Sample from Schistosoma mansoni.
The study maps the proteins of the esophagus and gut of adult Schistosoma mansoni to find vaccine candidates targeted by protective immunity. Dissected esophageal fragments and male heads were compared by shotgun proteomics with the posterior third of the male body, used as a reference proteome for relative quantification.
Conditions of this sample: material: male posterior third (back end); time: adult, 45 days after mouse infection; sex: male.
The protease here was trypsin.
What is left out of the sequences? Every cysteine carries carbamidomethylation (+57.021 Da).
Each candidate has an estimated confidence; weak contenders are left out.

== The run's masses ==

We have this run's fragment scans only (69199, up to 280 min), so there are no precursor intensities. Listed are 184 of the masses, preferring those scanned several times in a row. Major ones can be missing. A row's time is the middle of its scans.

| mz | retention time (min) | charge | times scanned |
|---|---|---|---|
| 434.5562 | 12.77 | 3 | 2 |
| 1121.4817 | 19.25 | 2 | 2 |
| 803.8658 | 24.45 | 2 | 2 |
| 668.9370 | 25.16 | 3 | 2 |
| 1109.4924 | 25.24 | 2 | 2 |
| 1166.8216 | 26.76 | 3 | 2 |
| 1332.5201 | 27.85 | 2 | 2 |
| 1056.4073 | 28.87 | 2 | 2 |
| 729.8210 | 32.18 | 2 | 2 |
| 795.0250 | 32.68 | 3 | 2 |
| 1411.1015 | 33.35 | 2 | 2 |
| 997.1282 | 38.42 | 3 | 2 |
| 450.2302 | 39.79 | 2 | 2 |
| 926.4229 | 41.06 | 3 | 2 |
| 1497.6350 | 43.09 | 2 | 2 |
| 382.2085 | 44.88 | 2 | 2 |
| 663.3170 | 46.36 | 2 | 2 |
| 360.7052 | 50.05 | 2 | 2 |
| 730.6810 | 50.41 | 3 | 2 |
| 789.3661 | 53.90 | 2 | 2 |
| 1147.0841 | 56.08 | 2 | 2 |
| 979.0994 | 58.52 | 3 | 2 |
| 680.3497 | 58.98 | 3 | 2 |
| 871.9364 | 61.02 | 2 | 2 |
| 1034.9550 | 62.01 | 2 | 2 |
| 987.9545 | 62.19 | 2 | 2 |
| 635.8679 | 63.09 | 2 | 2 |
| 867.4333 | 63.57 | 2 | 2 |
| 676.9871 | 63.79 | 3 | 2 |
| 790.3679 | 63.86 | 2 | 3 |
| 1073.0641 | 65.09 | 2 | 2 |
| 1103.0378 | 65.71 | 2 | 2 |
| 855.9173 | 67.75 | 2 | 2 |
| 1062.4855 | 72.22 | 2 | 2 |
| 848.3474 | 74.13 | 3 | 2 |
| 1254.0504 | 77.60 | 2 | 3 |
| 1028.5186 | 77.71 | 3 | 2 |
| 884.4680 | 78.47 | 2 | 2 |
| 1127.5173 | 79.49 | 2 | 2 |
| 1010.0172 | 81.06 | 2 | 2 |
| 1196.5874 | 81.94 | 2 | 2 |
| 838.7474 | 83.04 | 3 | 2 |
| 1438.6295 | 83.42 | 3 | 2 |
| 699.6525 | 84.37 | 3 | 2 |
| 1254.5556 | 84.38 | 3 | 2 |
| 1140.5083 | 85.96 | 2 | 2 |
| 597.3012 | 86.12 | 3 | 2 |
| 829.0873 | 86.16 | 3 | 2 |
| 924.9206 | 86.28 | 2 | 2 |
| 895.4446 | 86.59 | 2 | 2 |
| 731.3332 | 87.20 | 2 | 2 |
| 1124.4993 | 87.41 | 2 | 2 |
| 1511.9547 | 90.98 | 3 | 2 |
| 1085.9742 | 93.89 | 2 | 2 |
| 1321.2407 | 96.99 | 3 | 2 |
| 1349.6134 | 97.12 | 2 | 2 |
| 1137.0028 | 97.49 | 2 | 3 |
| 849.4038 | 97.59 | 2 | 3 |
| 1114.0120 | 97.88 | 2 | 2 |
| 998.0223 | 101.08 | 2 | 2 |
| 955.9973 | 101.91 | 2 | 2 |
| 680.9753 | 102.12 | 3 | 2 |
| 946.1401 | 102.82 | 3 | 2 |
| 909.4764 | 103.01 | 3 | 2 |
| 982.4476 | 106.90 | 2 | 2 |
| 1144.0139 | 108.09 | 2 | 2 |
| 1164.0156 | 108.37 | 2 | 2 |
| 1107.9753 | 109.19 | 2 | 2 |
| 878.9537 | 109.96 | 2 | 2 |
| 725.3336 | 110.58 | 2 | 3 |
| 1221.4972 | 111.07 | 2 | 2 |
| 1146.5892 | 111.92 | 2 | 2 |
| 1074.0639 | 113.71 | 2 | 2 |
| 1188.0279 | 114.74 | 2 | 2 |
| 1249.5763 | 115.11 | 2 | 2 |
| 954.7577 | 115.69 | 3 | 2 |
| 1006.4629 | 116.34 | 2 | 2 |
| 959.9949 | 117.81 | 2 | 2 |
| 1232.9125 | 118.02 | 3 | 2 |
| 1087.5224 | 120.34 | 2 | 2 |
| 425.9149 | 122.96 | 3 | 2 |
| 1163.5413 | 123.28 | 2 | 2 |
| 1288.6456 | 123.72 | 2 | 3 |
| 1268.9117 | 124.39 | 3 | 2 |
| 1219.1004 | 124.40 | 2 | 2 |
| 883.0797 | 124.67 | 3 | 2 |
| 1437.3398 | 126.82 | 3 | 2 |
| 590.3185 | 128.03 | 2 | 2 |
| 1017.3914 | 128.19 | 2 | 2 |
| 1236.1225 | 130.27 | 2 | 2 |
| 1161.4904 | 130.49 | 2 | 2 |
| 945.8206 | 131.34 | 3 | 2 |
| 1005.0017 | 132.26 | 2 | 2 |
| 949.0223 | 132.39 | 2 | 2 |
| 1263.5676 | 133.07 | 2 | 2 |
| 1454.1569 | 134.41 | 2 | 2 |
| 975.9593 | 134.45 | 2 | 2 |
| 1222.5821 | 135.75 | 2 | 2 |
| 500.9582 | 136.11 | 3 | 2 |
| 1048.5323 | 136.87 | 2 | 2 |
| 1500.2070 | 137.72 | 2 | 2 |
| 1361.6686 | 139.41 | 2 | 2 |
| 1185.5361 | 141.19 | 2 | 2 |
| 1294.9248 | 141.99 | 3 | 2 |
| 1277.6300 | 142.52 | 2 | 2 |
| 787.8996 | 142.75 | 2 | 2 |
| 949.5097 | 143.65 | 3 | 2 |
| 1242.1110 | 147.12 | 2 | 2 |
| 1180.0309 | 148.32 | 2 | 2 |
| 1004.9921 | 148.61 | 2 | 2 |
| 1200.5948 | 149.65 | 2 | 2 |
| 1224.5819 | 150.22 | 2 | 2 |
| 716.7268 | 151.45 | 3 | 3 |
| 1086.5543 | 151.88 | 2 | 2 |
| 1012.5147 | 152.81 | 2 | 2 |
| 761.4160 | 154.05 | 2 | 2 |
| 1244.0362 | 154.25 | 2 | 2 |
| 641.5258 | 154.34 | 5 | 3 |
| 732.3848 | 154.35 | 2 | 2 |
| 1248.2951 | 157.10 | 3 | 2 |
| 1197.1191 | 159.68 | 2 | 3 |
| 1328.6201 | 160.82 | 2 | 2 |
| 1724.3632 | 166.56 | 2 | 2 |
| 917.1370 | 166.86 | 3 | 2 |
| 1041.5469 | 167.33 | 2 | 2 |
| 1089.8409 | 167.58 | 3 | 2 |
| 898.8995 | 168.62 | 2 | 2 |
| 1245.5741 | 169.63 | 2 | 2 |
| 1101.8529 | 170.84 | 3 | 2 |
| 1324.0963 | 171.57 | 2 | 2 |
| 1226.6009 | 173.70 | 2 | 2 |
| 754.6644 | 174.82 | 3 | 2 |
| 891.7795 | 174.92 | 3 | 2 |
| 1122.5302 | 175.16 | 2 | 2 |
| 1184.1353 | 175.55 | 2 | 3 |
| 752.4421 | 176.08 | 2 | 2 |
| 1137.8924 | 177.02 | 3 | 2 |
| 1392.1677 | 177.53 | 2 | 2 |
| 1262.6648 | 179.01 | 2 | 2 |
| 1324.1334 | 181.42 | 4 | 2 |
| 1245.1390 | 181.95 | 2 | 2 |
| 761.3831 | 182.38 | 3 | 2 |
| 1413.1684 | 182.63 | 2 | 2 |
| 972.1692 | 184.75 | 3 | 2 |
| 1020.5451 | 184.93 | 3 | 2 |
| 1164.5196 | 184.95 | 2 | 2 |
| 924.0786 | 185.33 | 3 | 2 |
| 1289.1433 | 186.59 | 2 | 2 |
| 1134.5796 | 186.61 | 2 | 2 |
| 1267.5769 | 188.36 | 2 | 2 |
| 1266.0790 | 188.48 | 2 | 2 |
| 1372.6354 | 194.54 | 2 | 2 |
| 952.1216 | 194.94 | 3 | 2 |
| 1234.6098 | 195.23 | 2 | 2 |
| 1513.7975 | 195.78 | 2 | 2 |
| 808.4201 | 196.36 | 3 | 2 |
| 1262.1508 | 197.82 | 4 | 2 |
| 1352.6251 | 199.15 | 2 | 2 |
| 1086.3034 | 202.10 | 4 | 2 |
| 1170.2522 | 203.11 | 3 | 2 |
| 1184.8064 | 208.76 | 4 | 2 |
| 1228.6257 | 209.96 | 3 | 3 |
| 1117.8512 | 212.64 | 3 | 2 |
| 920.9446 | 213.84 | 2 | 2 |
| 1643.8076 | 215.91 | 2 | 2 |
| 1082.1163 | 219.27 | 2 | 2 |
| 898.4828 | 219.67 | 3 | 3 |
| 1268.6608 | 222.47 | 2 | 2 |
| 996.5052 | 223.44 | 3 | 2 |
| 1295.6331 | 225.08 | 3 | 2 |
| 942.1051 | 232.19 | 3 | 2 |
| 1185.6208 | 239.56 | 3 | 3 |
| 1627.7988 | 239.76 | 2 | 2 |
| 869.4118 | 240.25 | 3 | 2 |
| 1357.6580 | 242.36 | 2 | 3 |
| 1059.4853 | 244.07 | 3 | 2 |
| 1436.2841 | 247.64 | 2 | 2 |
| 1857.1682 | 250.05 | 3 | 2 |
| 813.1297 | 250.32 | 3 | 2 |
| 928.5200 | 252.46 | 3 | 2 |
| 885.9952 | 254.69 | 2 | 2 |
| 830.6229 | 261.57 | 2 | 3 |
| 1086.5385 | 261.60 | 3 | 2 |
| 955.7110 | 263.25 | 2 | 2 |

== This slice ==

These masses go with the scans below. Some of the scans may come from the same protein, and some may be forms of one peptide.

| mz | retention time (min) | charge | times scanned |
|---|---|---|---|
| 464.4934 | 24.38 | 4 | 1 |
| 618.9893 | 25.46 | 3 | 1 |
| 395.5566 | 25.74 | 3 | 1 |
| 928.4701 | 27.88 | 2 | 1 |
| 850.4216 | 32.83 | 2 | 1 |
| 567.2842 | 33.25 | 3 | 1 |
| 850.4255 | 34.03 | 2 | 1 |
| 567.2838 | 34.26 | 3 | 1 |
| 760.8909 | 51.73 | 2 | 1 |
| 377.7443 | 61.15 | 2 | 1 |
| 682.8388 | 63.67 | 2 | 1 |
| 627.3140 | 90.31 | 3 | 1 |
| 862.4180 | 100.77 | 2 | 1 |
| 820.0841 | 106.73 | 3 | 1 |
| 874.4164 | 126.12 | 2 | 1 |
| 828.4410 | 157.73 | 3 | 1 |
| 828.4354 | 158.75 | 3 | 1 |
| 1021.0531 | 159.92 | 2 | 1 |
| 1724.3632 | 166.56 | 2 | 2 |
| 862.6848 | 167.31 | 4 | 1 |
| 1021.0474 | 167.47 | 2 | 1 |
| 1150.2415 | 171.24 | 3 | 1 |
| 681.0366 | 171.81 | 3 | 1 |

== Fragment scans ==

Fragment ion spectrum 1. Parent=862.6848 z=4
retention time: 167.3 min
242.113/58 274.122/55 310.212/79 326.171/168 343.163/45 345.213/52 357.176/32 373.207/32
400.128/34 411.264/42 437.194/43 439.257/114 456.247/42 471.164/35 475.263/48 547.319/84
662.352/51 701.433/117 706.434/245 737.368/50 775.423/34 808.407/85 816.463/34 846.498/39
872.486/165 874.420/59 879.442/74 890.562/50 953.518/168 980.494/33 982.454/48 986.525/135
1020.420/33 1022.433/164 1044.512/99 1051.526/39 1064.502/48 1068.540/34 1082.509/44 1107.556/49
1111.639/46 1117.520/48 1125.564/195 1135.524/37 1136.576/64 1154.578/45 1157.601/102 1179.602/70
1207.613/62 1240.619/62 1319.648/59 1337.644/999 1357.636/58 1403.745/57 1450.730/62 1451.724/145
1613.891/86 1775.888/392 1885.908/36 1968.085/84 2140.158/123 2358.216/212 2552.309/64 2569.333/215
Rank 1: YASICQQNGLVPIVEPEVLPDGDHDLLTAQR, 90%
Annotated peaks: 475.26 [y4], 701.43 [y6], 816.46 [y7], 953.52 [y8], 1068.54 [y9], 1125.56 [y10], 1337.64 [y12], 1450.73 [y13], 1775.89 [y16], 1107.56 [y20(2+)], 1022.43 [b9], 1135.52 [b10], 1051.53 [y9-NH3], 1319.65 [y12-H2O], 879.44 [y16-H2O(2+)], 1117.52 [b10-H2O], 274.12 [internal-IC], 310.21 [internal-LVP], 326.17 [internal-VEP], 439.26 [internal-PIVE]

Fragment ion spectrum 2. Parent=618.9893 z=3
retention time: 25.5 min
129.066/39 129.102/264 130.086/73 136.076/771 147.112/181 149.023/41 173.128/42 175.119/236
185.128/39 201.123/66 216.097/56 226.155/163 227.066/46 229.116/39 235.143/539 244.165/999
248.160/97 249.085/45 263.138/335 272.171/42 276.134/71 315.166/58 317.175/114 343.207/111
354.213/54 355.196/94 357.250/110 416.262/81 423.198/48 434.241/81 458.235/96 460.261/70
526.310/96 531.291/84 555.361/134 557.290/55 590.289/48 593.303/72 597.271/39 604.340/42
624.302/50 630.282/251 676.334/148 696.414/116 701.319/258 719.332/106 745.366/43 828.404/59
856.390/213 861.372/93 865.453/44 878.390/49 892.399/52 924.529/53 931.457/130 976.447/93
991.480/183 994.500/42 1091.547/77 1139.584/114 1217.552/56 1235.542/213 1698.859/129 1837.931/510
Rank 1: unassigned

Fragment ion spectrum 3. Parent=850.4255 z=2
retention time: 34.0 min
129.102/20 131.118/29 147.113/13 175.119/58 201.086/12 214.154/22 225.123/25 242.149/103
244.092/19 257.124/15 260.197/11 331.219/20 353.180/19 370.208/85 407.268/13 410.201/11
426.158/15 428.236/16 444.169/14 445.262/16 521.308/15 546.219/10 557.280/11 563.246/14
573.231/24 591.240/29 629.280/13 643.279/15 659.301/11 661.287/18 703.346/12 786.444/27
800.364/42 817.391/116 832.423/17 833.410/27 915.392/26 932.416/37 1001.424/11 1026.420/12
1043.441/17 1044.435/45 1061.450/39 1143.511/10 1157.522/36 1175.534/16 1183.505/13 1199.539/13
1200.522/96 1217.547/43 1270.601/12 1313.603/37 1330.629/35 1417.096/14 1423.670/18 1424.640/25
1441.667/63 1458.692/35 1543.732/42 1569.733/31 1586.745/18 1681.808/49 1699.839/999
Rank 1: LQQIGVEN[+0.9840]NEENRR, 99%
Annotated peaks: 175.12 [y1], 331.22 [y2], 445.26 [y3], 703.35 [y5], 817.39 [y6], 932.42 [y7], 1061.45 [y8], 1217.55 [y10], 1330.63 [y11], 1458.69 [y12], 1586.75 [y13], 242.15 [b2], 370.21 [b3], 428.24 [y3-NH3], 557.28 [y4-NH3], 800.36 [y6-NH3], 915.39 [y7-NH3], 1043.44 [y8-H2O], 1044.44 [y8-NH3], 1199.54 [y10-H2O], 1200.52 [y10-NH3], 1313.60 [y11-NH3], 1441.67 [y12-NH3], 1569.73 [y13-NH3], 225.12 [b2-NH3], 353.18 [b3-NH3], 214.15 [a2], 1699.84 [parent]

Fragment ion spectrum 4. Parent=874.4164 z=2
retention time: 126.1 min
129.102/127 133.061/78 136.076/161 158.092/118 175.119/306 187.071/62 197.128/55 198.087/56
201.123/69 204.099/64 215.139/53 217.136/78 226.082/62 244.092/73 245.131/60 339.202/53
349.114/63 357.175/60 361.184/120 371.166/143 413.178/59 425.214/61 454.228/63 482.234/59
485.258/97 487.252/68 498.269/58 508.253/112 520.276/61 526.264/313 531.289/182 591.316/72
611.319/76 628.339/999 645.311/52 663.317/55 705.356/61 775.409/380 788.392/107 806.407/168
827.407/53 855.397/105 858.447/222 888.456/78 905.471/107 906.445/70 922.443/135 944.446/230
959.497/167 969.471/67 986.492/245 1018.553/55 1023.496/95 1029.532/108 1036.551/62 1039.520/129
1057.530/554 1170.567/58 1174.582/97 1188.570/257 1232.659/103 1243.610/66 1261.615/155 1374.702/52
Rank 1: ISSHTPSYLAMLENAN, 99%
Annotated peaks: 133.06 [y1], 204.10 [y2], 201.12 [b2], 425.21 [b4], 526.26 [b5], 986.49 [b9], 1057.53 [b10], 1188.57 [b11], 187.07 [y2-NH3], 508.25 [b5-H2O], 855.40 [b8-H2O], 1039.52 [b10-H2O], 1170.57 [b11-H2O], 498.27 [a5], 1029.53 [a10], 357.18 [internal-LEN], 413.18 [internal-SSHT], 663.32 [internal-PSYLAM], 136.08 [immonium Y]

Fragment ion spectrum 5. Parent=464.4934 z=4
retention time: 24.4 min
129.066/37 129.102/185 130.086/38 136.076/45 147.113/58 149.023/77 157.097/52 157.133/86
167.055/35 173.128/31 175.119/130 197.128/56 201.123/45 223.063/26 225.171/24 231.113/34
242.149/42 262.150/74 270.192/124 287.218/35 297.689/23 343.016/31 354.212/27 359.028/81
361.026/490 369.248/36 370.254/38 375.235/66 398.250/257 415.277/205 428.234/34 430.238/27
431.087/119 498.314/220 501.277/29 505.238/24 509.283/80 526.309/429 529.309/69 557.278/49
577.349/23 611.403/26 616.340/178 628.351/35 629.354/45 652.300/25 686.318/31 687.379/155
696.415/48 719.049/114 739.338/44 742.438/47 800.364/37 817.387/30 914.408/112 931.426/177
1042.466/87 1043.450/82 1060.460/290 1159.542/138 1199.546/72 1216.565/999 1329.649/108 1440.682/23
Against scan 3, this peptide measures about 155.11 Da heavier. Recurring here: that scan's y1 and y6. Moved by the same mass: scan 3's y8 to 1216.57 (y10 here).
Rank 1: RLQQIGVENNEENRR, 99%
Annotated peaks: 175.12 [y1], 817.39 [y6], 931.43 [y7], 1159.54 [y9], 1216.57 [y10], 1329.65 [y11], 270.19 [b2], 398.25 [b3], 526.31 [b4], 696.42 [b6], 428.23 [y3-NH3], 557.28 [y4-NH3], 686.32 [y5-NH3], 800.36 [y6-NH3], 914.41 [y7-NH3], 1042.47 [y8-H2O], 1043.45 [y8-NH3], 1199.55 [y10-NH3], 1440.68 [y12-NH3], 509.28 [b4-NH3], 370.25 [a3], 498.31 [a4], 129.10 [internal-GV-CO], 157.10 [internal-GV]
Likely interfering peptide: GALASSAPVR [z=2] - 129.07 [b2], 242.15 [b3], 529.31 [y5], 616.34 [y6], 687.38 [y7]

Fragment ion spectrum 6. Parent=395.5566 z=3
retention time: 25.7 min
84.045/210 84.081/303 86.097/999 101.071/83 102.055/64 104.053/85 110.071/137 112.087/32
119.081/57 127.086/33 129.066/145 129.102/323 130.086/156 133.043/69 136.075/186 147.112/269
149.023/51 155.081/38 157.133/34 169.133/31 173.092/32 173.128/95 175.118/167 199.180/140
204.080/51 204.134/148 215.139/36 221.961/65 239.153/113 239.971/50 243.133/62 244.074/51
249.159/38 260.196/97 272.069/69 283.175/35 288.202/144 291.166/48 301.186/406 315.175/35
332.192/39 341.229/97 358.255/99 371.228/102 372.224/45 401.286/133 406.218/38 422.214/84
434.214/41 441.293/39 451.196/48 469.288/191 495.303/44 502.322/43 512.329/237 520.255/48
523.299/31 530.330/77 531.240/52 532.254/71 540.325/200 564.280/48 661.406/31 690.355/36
Rank 1: RIAQAICAPGK, 99%
Annotated peaks: 147.11 [y1], 204.13 [y2], 301.19 [y3], 372.22 [y4], 532.25 [y5], 341.23 [b3], 469.29 [b4], 540.33 [b5], 129.10 [y1-H2O], 130.09 [y1-NH3], 283.18 [y3-H2O], 127.09 [b2-NH3(2+)], 523.30 [b5-NH3], 441.29 [a4], 512.33 [a5], 84.05 [immonium Q-NH3], 84.08 [immonium K-NH3], 86.10 [immonium L/I], 101.07 [immonium Q], 112.09 [immonium R-NH3], 133.04 [immonium C(cam)]

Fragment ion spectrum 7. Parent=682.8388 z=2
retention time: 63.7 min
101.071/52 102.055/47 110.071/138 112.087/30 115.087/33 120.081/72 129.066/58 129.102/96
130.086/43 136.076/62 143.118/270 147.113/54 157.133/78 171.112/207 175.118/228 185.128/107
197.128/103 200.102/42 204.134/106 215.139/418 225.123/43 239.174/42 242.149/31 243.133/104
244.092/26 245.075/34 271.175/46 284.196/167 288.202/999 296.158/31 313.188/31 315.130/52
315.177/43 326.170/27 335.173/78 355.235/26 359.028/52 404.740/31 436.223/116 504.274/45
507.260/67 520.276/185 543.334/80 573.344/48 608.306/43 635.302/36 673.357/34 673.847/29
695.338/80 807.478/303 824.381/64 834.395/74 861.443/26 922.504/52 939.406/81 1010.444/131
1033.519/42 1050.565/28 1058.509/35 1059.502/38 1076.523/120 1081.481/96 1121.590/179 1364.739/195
Rank 1: GILAADESTATMGK, 99%
Annotated peaks: 147.11 [y1], 204.13 [y2], 335.17 [y3], 436.22 [y4], 507.26 [y5], 608.31 [y6], 695.34 [y7], 824.38 [y8], 939.41 [y9], 1010.44 [y10], 1081.48 [y11], 171.11 [b2], 284.20 [b3], 355.24 [b4], 129.10 [y1-H2O], 130.09 [y1-NH3], 143.12 [a2], 102.06 [immonium E]

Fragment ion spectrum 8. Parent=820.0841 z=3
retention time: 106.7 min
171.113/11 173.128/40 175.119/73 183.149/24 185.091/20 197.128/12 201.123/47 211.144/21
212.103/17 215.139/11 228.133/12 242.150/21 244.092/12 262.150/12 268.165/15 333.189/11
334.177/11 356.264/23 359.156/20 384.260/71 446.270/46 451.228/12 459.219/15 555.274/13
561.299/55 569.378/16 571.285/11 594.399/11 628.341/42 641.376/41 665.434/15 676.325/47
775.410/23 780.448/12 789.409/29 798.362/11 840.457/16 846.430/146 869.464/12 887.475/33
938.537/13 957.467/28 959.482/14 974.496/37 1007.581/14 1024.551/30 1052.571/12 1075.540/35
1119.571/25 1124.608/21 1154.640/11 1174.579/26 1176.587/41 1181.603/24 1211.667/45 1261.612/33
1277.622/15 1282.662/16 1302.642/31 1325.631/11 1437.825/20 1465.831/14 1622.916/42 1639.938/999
Rank 1: KGVVPLAGTDNETTTQGLDDLASR, 99%
Annotated peaks: 175.12 [y1], 262.15 [y2], 333.19 [y3], 446.27 [y4], 561.30 [y5], 676.33 [y6], 789.41 [y7], 846.43 [y8], 974.50 [y9], 1075.54 [y10], 1176.59 [y11], 1277.62 [y12], 384.26 [b4], 594.40 [b6], 665.43 [b7], 938.54 [b10], 1052.57 [b11], 1181.60 [b12], 1282.66 [b13], 957.47 [y9-NH3], 268.17 [b3-NH3], 356.26 [a4], 242.15 [internal-LAG], 555.27 [internal-PLAGTD]

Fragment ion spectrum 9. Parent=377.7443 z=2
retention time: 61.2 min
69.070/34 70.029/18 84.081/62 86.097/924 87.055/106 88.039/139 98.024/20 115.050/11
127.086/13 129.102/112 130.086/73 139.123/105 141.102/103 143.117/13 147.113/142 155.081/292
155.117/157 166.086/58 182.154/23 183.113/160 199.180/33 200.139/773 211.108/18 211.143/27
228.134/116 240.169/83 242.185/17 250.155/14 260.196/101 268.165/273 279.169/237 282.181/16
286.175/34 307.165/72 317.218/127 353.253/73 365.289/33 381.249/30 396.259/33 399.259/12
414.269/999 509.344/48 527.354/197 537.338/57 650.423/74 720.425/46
Rank 1: NIIPGIK, 99%
Annotated peaks: 147.11 [y1], 260.20 [y2], 317.22 [y3], 414.27 [y4], 527.35 [y5], 228.13 [b2], 129.10 [y1-H2O], 130.09 [y1-NH3], 242.19 [y2-H2O], 396.26 [y4-H2O], 211.11 [b2-NH3], 87.06 [a1], 200.14 [a2], 127.09 [internal-PG-CO], 155.08 [internal-PG], 211.14 [internal-IP], 268.17 [internal-IPG], 381.25 [internal-IIPG], 84.08 [immonium K-NH3], 86.10 [immonium L/I]

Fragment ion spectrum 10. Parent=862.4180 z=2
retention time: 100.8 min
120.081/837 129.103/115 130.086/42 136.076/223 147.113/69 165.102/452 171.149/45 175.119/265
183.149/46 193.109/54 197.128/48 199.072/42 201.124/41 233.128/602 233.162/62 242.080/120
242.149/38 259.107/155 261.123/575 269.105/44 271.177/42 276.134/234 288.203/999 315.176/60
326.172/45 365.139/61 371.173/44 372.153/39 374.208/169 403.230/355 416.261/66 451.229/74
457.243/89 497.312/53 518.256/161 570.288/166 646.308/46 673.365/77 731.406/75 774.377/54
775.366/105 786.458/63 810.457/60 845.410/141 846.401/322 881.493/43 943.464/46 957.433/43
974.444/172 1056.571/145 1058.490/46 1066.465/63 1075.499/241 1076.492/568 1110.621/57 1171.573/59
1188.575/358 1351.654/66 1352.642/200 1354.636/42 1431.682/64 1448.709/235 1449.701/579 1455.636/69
Rank 1: FQPYLTEAQENDLR, 99%
Annotated peaks: 175.12 [y1], 288.20 [y2], 403.23 [y3], 646.31 [y5], 774.38 [y6], 845.41 [y7], 974.44 [y8], 1075.50 [y9], 1188.58 [y10], 1351.65 [y11], 1448.71 [y12], 276.13 [b2], 271.18 [y2-NH3], 957.43 [y8-NH3], 1058.49 [y9-NH3], 1171.57 [y10-NH3], 1431.68 [y12-NH3], 259.11 [b2-NH3], 233.13 [internal-PY-CO], 261.12 [internal-PY], 372.15 [internal-QEN], 374.21 [internal-PYL], 120.08 [immonium F], 136.08 [immonium Y]

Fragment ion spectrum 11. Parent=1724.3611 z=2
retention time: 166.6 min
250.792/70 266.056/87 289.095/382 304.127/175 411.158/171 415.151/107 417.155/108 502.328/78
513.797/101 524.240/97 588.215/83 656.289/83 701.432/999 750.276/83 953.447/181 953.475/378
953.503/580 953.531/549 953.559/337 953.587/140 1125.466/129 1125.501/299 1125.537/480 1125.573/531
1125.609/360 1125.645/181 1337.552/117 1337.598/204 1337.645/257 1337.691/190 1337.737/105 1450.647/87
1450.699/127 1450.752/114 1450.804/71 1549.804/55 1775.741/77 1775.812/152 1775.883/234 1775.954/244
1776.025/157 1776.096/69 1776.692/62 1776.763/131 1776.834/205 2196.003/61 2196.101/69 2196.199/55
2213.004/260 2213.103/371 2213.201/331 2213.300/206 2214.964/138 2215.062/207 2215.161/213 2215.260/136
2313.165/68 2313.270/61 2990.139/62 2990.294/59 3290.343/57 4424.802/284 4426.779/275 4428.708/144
Same neutral mass as scan 1, at another charge. Recurring here: scan 1's y6, y8, y10, y12, y13 and y16.
Rank 1: YASICQQNGLVPIVEPEVLPDGDHDLLTAQR, 90%
Annotated peaks: 701.43 [y6], 953.50 [y8], 1125.57 [y10], 1337.65 [y12], 1450.75 [y13], 1549.80 [y14], 1775.88 [y16], 2313.17 [y21], 2196.10 [y20-H2O], 304.13 [b3-H2O], 417.16 [internal-CQQ]

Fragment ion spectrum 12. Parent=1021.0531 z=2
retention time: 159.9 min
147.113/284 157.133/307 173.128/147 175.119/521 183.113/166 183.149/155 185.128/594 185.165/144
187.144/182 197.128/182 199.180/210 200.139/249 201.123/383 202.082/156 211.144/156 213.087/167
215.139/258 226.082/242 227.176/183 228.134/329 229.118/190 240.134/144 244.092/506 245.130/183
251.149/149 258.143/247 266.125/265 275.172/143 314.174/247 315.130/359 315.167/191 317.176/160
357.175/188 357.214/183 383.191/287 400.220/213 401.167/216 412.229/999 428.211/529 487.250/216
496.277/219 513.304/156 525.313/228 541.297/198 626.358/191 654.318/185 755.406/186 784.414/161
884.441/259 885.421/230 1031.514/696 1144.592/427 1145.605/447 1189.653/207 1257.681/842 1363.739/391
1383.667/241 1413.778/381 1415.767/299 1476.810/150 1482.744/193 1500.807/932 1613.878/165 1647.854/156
Rank 1: LAENISGVILFEETLHQK, 99%
Annotated peaks: 147.11 [y1], 275.17 [y2], 412.23 [y3], 525.31 [y4], 626.36 [y5], 755.41 [y6], 884.44 [y7], 1031.51 [y8], 1144.59 [y9], 1257.68 [y10], 1413.78 [y12], 1500.81 [y13], 1613.88 [y14], 185.13 [b2], 314.17 [b3], 428.21 [b4], 541.30 [b5], 784.41 [b8], 1415.77 [b13], 258.14 [y2-NH3], 157.13 [a2], 400.22 [a4], 513.30 [a5], 173.13 [internal-IS-CO], 183.11 [internal-IS-H2O], 187.14 [internal-TL-CO], 197.13 [internal-TL-H2O], 199.18 [internal-IL-CO], 200.14 [internal-NI-CO], 201.12 [internal-IS], 215.14 [internal-TL], 226.08 [internal-EN-H2O], 227.18 [internal-IL], 228.13 [internal-NI], 244.09 [internal-EN], 251.15 [internal-LH], 266.13 [internal-HQ], 315.13 [internal-AEN], 315.17 [internal-NIS], 357.18 [internal-ENI], 357.21 [internal-ISGV], 1145.61 [y9 isotope]

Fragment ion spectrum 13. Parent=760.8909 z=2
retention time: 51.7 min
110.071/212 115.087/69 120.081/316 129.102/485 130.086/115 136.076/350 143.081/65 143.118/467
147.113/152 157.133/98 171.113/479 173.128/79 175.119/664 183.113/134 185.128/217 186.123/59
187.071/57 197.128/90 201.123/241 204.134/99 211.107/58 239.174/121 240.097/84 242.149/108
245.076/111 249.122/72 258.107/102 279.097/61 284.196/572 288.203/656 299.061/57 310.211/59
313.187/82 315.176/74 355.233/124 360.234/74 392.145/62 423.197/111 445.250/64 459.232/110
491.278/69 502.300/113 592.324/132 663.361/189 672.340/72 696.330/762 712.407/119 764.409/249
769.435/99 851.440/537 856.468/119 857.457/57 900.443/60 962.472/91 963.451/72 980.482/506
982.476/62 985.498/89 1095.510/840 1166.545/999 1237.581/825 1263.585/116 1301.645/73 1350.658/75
Compared with scan 7, this peptide measures about 156.10 Da heavier. The peaks in common include scan 7's b2, b3 and b4. Moved by the same mass: that scan's y2 to 360.23 (y3 here), y3 to 491.28 (y4 here), y4 to 592.32 (y5 here), y5 to 663.36 (y6 here), y6 to 764.41 (y7 here).
Rank 1: GILAADESTATMGKR, 99%
Annotated peaks: 175.12 [y1], 360.23 [y3], 491.28 [y4], 592.32 [y5], 663.36 [y6], 764.41 [y7], 851.44 [y8], 980.48 [y9], 1095.51 [y10], 1166.55 [y11], 1237.58 [y12], 1350.66 [y13], 171.11 [b2], 284.20 [b3], 355.23 [b4], 962.47 [y9-H2O], 963.45 [y9-NH3], 143.12 [a2], 115.09 [internal-AA-CO], 143.08 [internal-AA], 157.13 [internal-LA-CO], 185.13 [internal-LA], 186.12 [internal-GK], 187.07 [internal-AD], 245.08 [internal-DE], 258.11 [internal-AAD]

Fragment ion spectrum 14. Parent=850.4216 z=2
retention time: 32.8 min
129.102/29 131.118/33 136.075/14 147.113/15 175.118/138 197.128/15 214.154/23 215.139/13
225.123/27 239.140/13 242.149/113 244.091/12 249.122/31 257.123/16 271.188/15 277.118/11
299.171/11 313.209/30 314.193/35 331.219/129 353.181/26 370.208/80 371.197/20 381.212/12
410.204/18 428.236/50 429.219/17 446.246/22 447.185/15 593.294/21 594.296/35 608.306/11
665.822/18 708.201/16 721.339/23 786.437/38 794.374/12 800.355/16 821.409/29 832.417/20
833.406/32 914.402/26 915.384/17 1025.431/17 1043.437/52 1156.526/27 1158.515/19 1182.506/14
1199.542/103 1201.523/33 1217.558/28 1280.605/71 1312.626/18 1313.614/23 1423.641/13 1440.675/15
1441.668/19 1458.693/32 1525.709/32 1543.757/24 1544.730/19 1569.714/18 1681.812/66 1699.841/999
Same precursor as scan 3. A modification may sit on another residue here, which would move the fragments between the two sites. The peaks in common include that scan's b2, b3, y1, y2, y10 and y12.
Rank 1: LQQIGVENNEEN[+0.9840]RR, 90%
Annotated peaks: 175.12 [y1], 331.22 [y2], 446.25 [y3], 1217.56 [y10], 665.82 [y11(2+)], 1458.69 [y12], 242.15 [b2], 370.21 [b3], 1525.71 [b13], 313.21 [y2-H2O], 314.19 [y2-NH3], 428.24 [y3-H2O], 429.22 [y3-NH3], 914.40 [y7-H2O], 915.38 [y7-NH3], 1199.54 [y10-H2O], 1312.63 [y11-H2O], 1313.61 [y11-NH3], 1440.68 [y12-H2O], 1441.67 [y12-NH3], 721.34 [y12-NH3(2+)], 1569.71 [y13-NH3], 225.12 [b2-NH3], 353.18 [b3-NH3], 214.15 [a2], 1699.84 [parent], 299.17 [internal-QIG]

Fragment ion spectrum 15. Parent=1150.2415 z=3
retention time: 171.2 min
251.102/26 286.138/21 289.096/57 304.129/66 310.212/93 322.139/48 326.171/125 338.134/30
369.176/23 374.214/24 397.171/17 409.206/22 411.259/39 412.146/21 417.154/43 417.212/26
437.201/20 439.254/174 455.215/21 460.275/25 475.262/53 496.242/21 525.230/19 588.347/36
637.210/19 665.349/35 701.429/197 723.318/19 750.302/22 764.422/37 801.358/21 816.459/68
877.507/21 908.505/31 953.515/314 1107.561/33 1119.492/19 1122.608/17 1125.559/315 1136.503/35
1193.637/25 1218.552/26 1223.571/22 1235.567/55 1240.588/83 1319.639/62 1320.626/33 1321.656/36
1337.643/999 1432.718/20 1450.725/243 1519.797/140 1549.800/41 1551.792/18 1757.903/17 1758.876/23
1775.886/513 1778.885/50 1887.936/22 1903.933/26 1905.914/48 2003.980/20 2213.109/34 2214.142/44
Compared with scan 1, the neutral mass is about 0.99 Da heavier. Recurring here: scan 1's y6, y7, y8, y10, y12, y13, y16 and y20(2+). Moved by the same mass: scan 1's b10 to 1136.50.
Rank 1: YASICQQN[+0.9840]GLVPIVEPEVLPDGDHDLLTAQR, 90% / YASICQQ[+0.9840]NGLVPIVEPEVLPDGDHDLLTAQR, 5%
Too few site-determining ions to place the modification firmly.
Annotated peaks (first sequence): 374.21 [y3], 475.26 [y4], 588.35 [y5], 701.43 [y6], 816.46 [y7], 953.52 [y8], 1125.56 [y10], 1240.59 [y11], 1337.64 [y12], 1450.73 [y13], 1549.80 [y14], 1775.89 [y16], 2003.98 [y18], 2214.14 [y20], 1107.56 [y20(2+)], 322.14 [b3], 723.32 [b6], 1136.50 [b10], 1235.57 [b11], 1223.57 [y11-NH3], 1319.64 [y12-H2O], 1320.63 [y12-NH3], 1432.72 [y13-H2O], 1758.88 [y16-NH3], 304.13 [b3-H2O], 417.21 [b4-H2O], 1218.55 [b11-NH3], 286.14 [internal-N[+0.9840]GL], 289.10 [internal-CQ], 310.21 [internal-LVP], 326.17 [internal-VEP], 417.15 [internal-CQQ], 439.25 [internal-PIVE], 455.22 [internal-VEPE], 665.35 [internal-PIVEPE]

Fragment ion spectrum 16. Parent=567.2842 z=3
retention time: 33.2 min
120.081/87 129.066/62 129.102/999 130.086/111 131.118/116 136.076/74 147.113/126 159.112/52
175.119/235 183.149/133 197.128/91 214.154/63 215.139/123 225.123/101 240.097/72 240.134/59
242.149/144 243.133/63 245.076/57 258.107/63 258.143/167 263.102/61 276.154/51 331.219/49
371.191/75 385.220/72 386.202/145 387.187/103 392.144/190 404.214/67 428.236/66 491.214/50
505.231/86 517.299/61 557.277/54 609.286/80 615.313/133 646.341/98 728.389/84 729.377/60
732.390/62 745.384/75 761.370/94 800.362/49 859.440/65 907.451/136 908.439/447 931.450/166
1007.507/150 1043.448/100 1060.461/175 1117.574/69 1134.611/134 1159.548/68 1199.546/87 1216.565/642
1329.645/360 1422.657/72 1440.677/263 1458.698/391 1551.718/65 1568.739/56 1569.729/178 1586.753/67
The same neutral mass as scan 14, in a different charge state and at about the same time. A modification may sit on another residue here, which would move the fragments between the two sites. Shared peaks include that scan's b2, y1, y2 and y12.
Rank 1: LQQ[+0.9840]IGVENNEENRR, 75% / LQ[+0.9840]QIGVENNEENRR, 15% / LQQIGVENNEENRR via the M+1 peak, 10%
Annotated peaks (first sequence): 175.12 [y1], 331.22 [y2], 1060.46 [y8], 1159.55 [y9], 1216.57 [y10], 1329.65 [y11], 1458.70 [y12], 1586.75 [y13], 242.15 [b2], 371.19 [b3], 428.24 [y3-NH3], 557.28 [y4-NH3], 800.36 [y6-NH3], 1043.45 [y8-NH3], 1199.55 [y10-NH3], 1440.68 [y12-H2O], 1568.74 [y13-H2O], 1569.73 [y13-NH3], 225.12 [b2-NH3], 214.15 [a2]

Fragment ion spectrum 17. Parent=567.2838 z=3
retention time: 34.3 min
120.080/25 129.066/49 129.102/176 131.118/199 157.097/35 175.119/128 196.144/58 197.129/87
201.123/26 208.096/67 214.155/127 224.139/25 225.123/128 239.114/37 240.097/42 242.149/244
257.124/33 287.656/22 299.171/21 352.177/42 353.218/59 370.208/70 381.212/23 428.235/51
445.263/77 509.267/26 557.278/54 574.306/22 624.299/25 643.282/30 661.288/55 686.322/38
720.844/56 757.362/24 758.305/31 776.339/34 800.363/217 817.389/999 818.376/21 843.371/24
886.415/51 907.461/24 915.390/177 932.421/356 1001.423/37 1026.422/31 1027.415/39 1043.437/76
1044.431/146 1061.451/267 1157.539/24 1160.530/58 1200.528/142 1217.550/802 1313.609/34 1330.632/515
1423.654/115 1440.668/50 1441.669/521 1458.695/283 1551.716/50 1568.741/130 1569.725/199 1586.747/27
Same neutral mass as scan 14, at another charge. A modification may sit on another residue here, which would move the fragments between the two sites. Recurring here: that scan's b2, b3, y1, y10 and y12.
Rank 1: LQQIGVEN[+0.9840]NEENRR, 85% / LQQIGVENN[+0.9840]EENRR, 15%
Too few site-determining ions to place the modification firmly.
Annotated peaks (first sequence): 175.12 [y1], 445.26 [y3], 574.31 [y4], 287.66 [y4(2+)], 352.18 [y5(2+)], 817.39 [y6], 932.42 [y7], 1061.45 [y8], 1160.53 [y9], 1217.55 [y10], 1330.63 [y11], 1458.70 [y12], 1586.75 [y13], 242.15 [b2], 370.21 [b3], 428.24 [y3-NH3], 557.28 [y4-NH3], 686.32 [y5-NH3], 800.36 [y6-NH3], 915.39 [y7-NH3], 1044.43 [y8-NH3], 1200.53 [y10-NH3], 1313.61 [y11-NH3], 1440.67 [y12-H2O], 1441.67 [y12-NH3], 720.84 [y12-H2O(2+)], 1568.74 [y13-H2O], 1569.73 [y13-NH3], 224.14 [b2-H2O], 225.12 [b2-NH3], 214.16 [a2], 129.10 [internal-GV-CO], 157.10 [internal-GV], 257.12 [internal-QQ], 299.17 [internal-QIG]

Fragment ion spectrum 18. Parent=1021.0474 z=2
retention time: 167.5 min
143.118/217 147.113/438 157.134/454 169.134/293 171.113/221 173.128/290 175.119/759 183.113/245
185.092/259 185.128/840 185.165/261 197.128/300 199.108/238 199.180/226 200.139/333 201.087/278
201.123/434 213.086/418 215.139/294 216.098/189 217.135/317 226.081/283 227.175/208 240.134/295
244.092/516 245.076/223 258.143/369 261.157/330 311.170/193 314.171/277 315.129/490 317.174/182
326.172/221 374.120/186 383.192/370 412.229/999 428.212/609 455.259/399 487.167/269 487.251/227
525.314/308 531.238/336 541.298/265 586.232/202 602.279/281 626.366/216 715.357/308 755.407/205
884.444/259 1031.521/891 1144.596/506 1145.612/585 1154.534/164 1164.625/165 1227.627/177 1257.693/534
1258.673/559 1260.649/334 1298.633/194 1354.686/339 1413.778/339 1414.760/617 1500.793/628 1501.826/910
Same precursor as scan 12, but 8 min later. Recurring here: scan 12's y5, y6, y7, y8, y9, y10, y12 and y13.
Rank 1: LAENISGVILFEETLHQK, 99%
Annotated peaks: 147.11 [y1], 412.23 [y3], 525.31 [y4], 626.37 [y5], 755.41 [y6], 884.44 [y7], 1031.52 [y8], 1144.60 [y9], 1257.69 [y10], 1413.78 [y12], 1500.79 [y13], 185.13 [b2], 314.17 [b3], 428.21 [b4], 541.30 [b5], 258.14 [y2-NH3], 157.13 [a2], 315.13 [internal-AEN]

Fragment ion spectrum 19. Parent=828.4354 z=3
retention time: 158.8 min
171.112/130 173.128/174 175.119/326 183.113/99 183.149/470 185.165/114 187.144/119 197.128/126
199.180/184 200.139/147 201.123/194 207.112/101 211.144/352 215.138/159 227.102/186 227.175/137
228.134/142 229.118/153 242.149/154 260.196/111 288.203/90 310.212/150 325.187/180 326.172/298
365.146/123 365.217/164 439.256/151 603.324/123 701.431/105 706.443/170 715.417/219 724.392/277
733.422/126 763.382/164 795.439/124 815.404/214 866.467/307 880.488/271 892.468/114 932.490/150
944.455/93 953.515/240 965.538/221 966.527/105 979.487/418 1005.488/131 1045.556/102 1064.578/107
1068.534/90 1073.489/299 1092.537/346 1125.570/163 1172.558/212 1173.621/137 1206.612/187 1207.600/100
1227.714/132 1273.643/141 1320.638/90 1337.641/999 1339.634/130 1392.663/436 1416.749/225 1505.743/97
Relative to scan 11, the neutral mass is about 964.42 Da lighter. Recurring here: scan 11's y6, y8, y10 and y12.
Rank 1: GLVPIVEPEVLPDGDHDLLTAQR, 90%
Annotated peaks: 175.12 [y1], 701.43 [y6], 953.52 [y8], 1068.53 [y9], 1125.57 [y10], 1337.64 [y12], 171.11 [b2], 944.46 [y17-NH3(2+)]

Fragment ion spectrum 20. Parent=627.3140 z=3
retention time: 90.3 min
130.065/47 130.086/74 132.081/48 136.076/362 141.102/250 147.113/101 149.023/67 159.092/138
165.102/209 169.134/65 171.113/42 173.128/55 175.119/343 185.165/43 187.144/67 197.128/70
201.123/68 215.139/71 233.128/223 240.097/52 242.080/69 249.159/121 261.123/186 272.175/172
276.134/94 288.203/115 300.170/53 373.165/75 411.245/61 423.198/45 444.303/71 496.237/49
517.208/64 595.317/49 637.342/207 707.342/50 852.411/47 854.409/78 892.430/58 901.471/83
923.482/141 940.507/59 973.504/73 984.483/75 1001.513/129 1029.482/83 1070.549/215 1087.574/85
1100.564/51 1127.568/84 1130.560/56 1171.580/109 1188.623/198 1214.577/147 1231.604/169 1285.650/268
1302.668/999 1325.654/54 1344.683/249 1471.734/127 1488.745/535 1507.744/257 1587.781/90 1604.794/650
Compared with scan 10, this peptide measures about 156.10 Da heavier. The peaks in common include that scan's b2 and y1. Shifted by that mass: that scan's y2 to 444.30 (y3 here), y7 to 1001.51 (y8 here), y8 to 1130.56 (y9 here), y9 to 1231.60 (y10 here), y10 to 1344.68 (y11 here).
Rank 1: FQPYLTEAQENDLRR, 99%
Annotated peaks: 175.12 [y1], 444.30 [y3], 1001.51 [y8], 1130.56 [y9], 1231.60 [y10], 1344.68 [y11], 1507.74 [y12], 1604.79 [y13], 276.13 [b2], 984.48 [y8-NH3], 1214.58 [y10-NH3], 1587.78 [y13-NH3], 136.08 [immonium Y]

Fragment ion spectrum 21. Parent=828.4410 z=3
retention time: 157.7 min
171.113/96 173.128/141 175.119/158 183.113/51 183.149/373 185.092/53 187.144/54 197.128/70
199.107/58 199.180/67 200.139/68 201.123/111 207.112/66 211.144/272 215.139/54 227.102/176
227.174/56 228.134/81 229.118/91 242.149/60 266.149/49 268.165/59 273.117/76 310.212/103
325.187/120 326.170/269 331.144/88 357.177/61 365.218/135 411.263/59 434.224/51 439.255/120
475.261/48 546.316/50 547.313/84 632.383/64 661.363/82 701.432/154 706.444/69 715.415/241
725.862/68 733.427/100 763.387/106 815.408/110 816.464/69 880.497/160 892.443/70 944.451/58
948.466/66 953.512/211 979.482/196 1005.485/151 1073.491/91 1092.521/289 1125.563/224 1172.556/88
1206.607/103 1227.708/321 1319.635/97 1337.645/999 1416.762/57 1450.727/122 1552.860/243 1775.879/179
Same precursor as scan 19. Recurring here: scan 19's b2, y1, y6, y8, y10 and y12.
Rank 1: GLVPIVEPEVLPDGDHDLLTAQR, 90%
Annotated peaks: 175.12 [y1], 475.26 [y4], 701.43 [y6], 816.46 [y7], 953.51 [y8], 1125.56 [y10], 1337.65 [y12], 1450.73 [y13], 725.86 [y13(2+)], 1775.88 [y16], 171.11 [b2], 1319.64 [y12-H2O], 944.45 [y17-NH3(2+)], 310.21 [internal-LVP], 326.17 [internal-VEP], 439.26 [internal-PIVE]

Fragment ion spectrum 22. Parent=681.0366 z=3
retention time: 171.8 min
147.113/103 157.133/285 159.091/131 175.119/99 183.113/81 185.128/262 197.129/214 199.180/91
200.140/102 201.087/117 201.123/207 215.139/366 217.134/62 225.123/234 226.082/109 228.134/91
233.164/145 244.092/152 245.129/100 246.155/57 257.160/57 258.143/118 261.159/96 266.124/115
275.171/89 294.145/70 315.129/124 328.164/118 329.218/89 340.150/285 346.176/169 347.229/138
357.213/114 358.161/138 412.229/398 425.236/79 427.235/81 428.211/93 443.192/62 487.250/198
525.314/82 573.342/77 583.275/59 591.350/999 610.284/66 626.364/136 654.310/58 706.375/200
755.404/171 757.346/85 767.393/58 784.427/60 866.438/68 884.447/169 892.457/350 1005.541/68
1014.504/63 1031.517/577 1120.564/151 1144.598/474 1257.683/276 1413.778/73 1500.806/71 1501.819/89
The same neutral mass as scan 12, in a different charge state, but 12 min later. Recurring here: that scan's y5, y6, y7, y8, y9, y10, y12 and y13.
Rank 1: LAENISGVILFEETLHQK, 99%
Annotated peaks: 147.11 [y1], 275.17 [y2], 412.23 [y3], 525.31 [y4], 626.36 [y5], 755.40 [y6], 884.45 [y7], 1031.52 [y8], 1144.60 [y9], 1257.68 [y10], 1413.78 [y12], 1500.81 [y13], 185.13 [b2], 428.21 [b4], 784.43 [b8], 257.16 [y2-H2O], 258.14 [y2-NH3], 866.44 [y7-H2O], 767.39 [b8-NH3], 157.13 [a2], 315.13 [internal-AEN], 357.21 [internal-ISGV], 1501.82 [y13 isotope]

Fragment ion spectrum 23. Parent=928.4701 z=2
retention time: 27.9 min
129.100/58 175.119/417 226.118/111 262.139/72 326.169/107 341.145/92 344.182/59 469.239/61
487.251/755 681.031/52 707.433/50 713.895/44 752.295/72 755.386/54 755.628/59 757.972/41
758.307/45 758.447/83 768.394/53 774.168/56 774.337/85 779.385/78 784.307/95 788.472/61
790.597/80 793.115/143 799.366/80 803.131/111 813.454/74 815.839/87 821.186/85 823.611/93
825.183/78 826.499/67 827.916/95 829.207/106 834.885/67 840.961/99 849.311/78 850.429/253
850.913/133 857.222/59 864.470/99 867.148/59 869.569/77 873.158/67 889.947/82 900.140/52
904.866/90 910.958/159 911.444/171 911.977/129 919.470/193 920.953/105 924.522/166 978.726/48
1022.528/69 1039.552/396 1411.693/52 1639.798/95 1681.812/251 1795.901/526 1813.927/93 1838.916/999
Rank 1: RLQQIGVEN[+0.9840]NEENRR, 55%
Annotated peaks: 175.12 [y1], 850.43 [y14(2+)], 924.52 [b8], 1039.55 [b9], 1411.69 [b12], 1681.81 [b14], 799.37 [y6-H2O], 1022.53 [b9-NH3], 919.47 [parent-H2O(2+)]

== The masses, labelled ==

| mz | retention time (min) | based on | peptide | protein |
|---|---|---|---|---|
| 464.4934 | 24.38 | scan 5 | RLQQIGVENNEENRR | Fructose-bisphosphate aldolase (P53442) |
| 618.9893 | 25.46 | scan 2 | not assigned | - |
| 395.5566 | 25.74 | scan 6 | RIAQAICAPGK | Fructose-bisphosphate aldolase (P53442) |
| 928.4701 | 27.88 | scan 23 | RLQQIGVEN[+0.9840]NEENRR (uncertain) | Fructose-bisphosphate aldolase (P53442), if the peptide is right |
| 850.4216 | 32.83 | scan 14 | LQQIGVENNEEN[+0.9840]RR | Fructose-bisphosphate aldolase (P53442) |
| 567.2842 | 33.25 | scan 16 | LQQ[+0.9840]IGVENNEENRR (modification uncertain) | Fructose-bisphosphate aldolase (P53442) |
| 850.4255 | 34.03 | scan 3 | LQQIGVEN[+0.9840]NEENRR | Fructose-bisphosphate aldolase (P53442) |
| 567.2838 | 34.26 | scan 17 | LQQIGVEN[+0.9840]NEENRR (site uncertain) | Fructose-bisphosphate aldolase (P53442) |
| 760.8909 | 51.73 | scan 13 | GILAADESTATMGKR | Fructose-bisphosphate aldolase (P53442) |
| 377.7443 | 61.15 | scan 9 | NIIPGIK | Fructose-bisphosphate aldolase (P53442) |
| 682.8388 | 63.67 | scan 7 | GILAADESTATMGK | Fructose-bisphosphate aldolase (P53442) |
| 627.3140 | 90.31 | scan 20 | FQPYLTEAQENDLRR | Fructose-bisphosphate aldolase (P53442) |
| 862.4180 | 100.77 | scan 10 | FQPYLTEAQENDLR | Fructose-bisphosphate aldolase (P53442) |
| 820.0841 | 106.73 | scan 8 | KGVVPLAGTDNETTTQGLDDLASR | Fructose-bisphosphate aldolase (P53442) |
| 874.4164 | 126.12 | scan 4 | ISSHTPSYLAMLENAN | Fructose-bisphosphate aldolase (P53442) |
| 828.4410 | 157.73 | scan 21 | GLVPIVEPEVLPDGDHDLLTAQR | Fructose-bisphosphate aldolase (P53442) |
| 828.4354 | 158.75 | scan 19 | GLVPIVEPEVLPDGDHDLLTAQR | Fructose-bisphosphate aldolase (P53442) |
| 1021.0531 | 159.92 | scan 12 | LAENISGVILFEETLHQK | Fructose-bisphosphate aldolase (P53442) |
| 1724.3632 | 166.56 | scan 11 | YASICQQNGLVPIVEPEVLPDGDHDLLTAQR | Fructose-bisphosphate aldolase (P53442) |
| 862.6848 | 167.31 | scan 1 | YASICQQNGLVPIVEPEVLPDGDHDLLTAQR | Fructose-bisphosphate aldolase (P53442) |
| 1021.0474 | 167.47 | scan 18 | LAENISGVILFEETLHQK | Fructose-bisphosphate aldolase (P53442) |
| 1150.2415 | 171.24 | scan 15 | YASICQQN[+0.9840]GLVPIVEPEVLPDGDHDLLTAQR (site uncertain) | Fructose-bisphosphate aldolase (P53442) |
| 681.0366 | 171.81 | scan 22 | LAENISGVILFEETLHQK | Fructose-bisphosphate aldolase (P53442) |

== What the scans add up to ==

- Scans 1, 3, 4, 5, 6, 7, 8, 9, 10, 11, 12, 13, 14, 15, 16, 17, 18, 19, 20, 21 and 22: 13 peptides of Fructose-bisphosphate aldolase (P53442). These scans cover residues 4-57, 70-87, 102-108, 111-134, 154-169 and 174-204 of its 363 residues. Scan 23 may belong here too.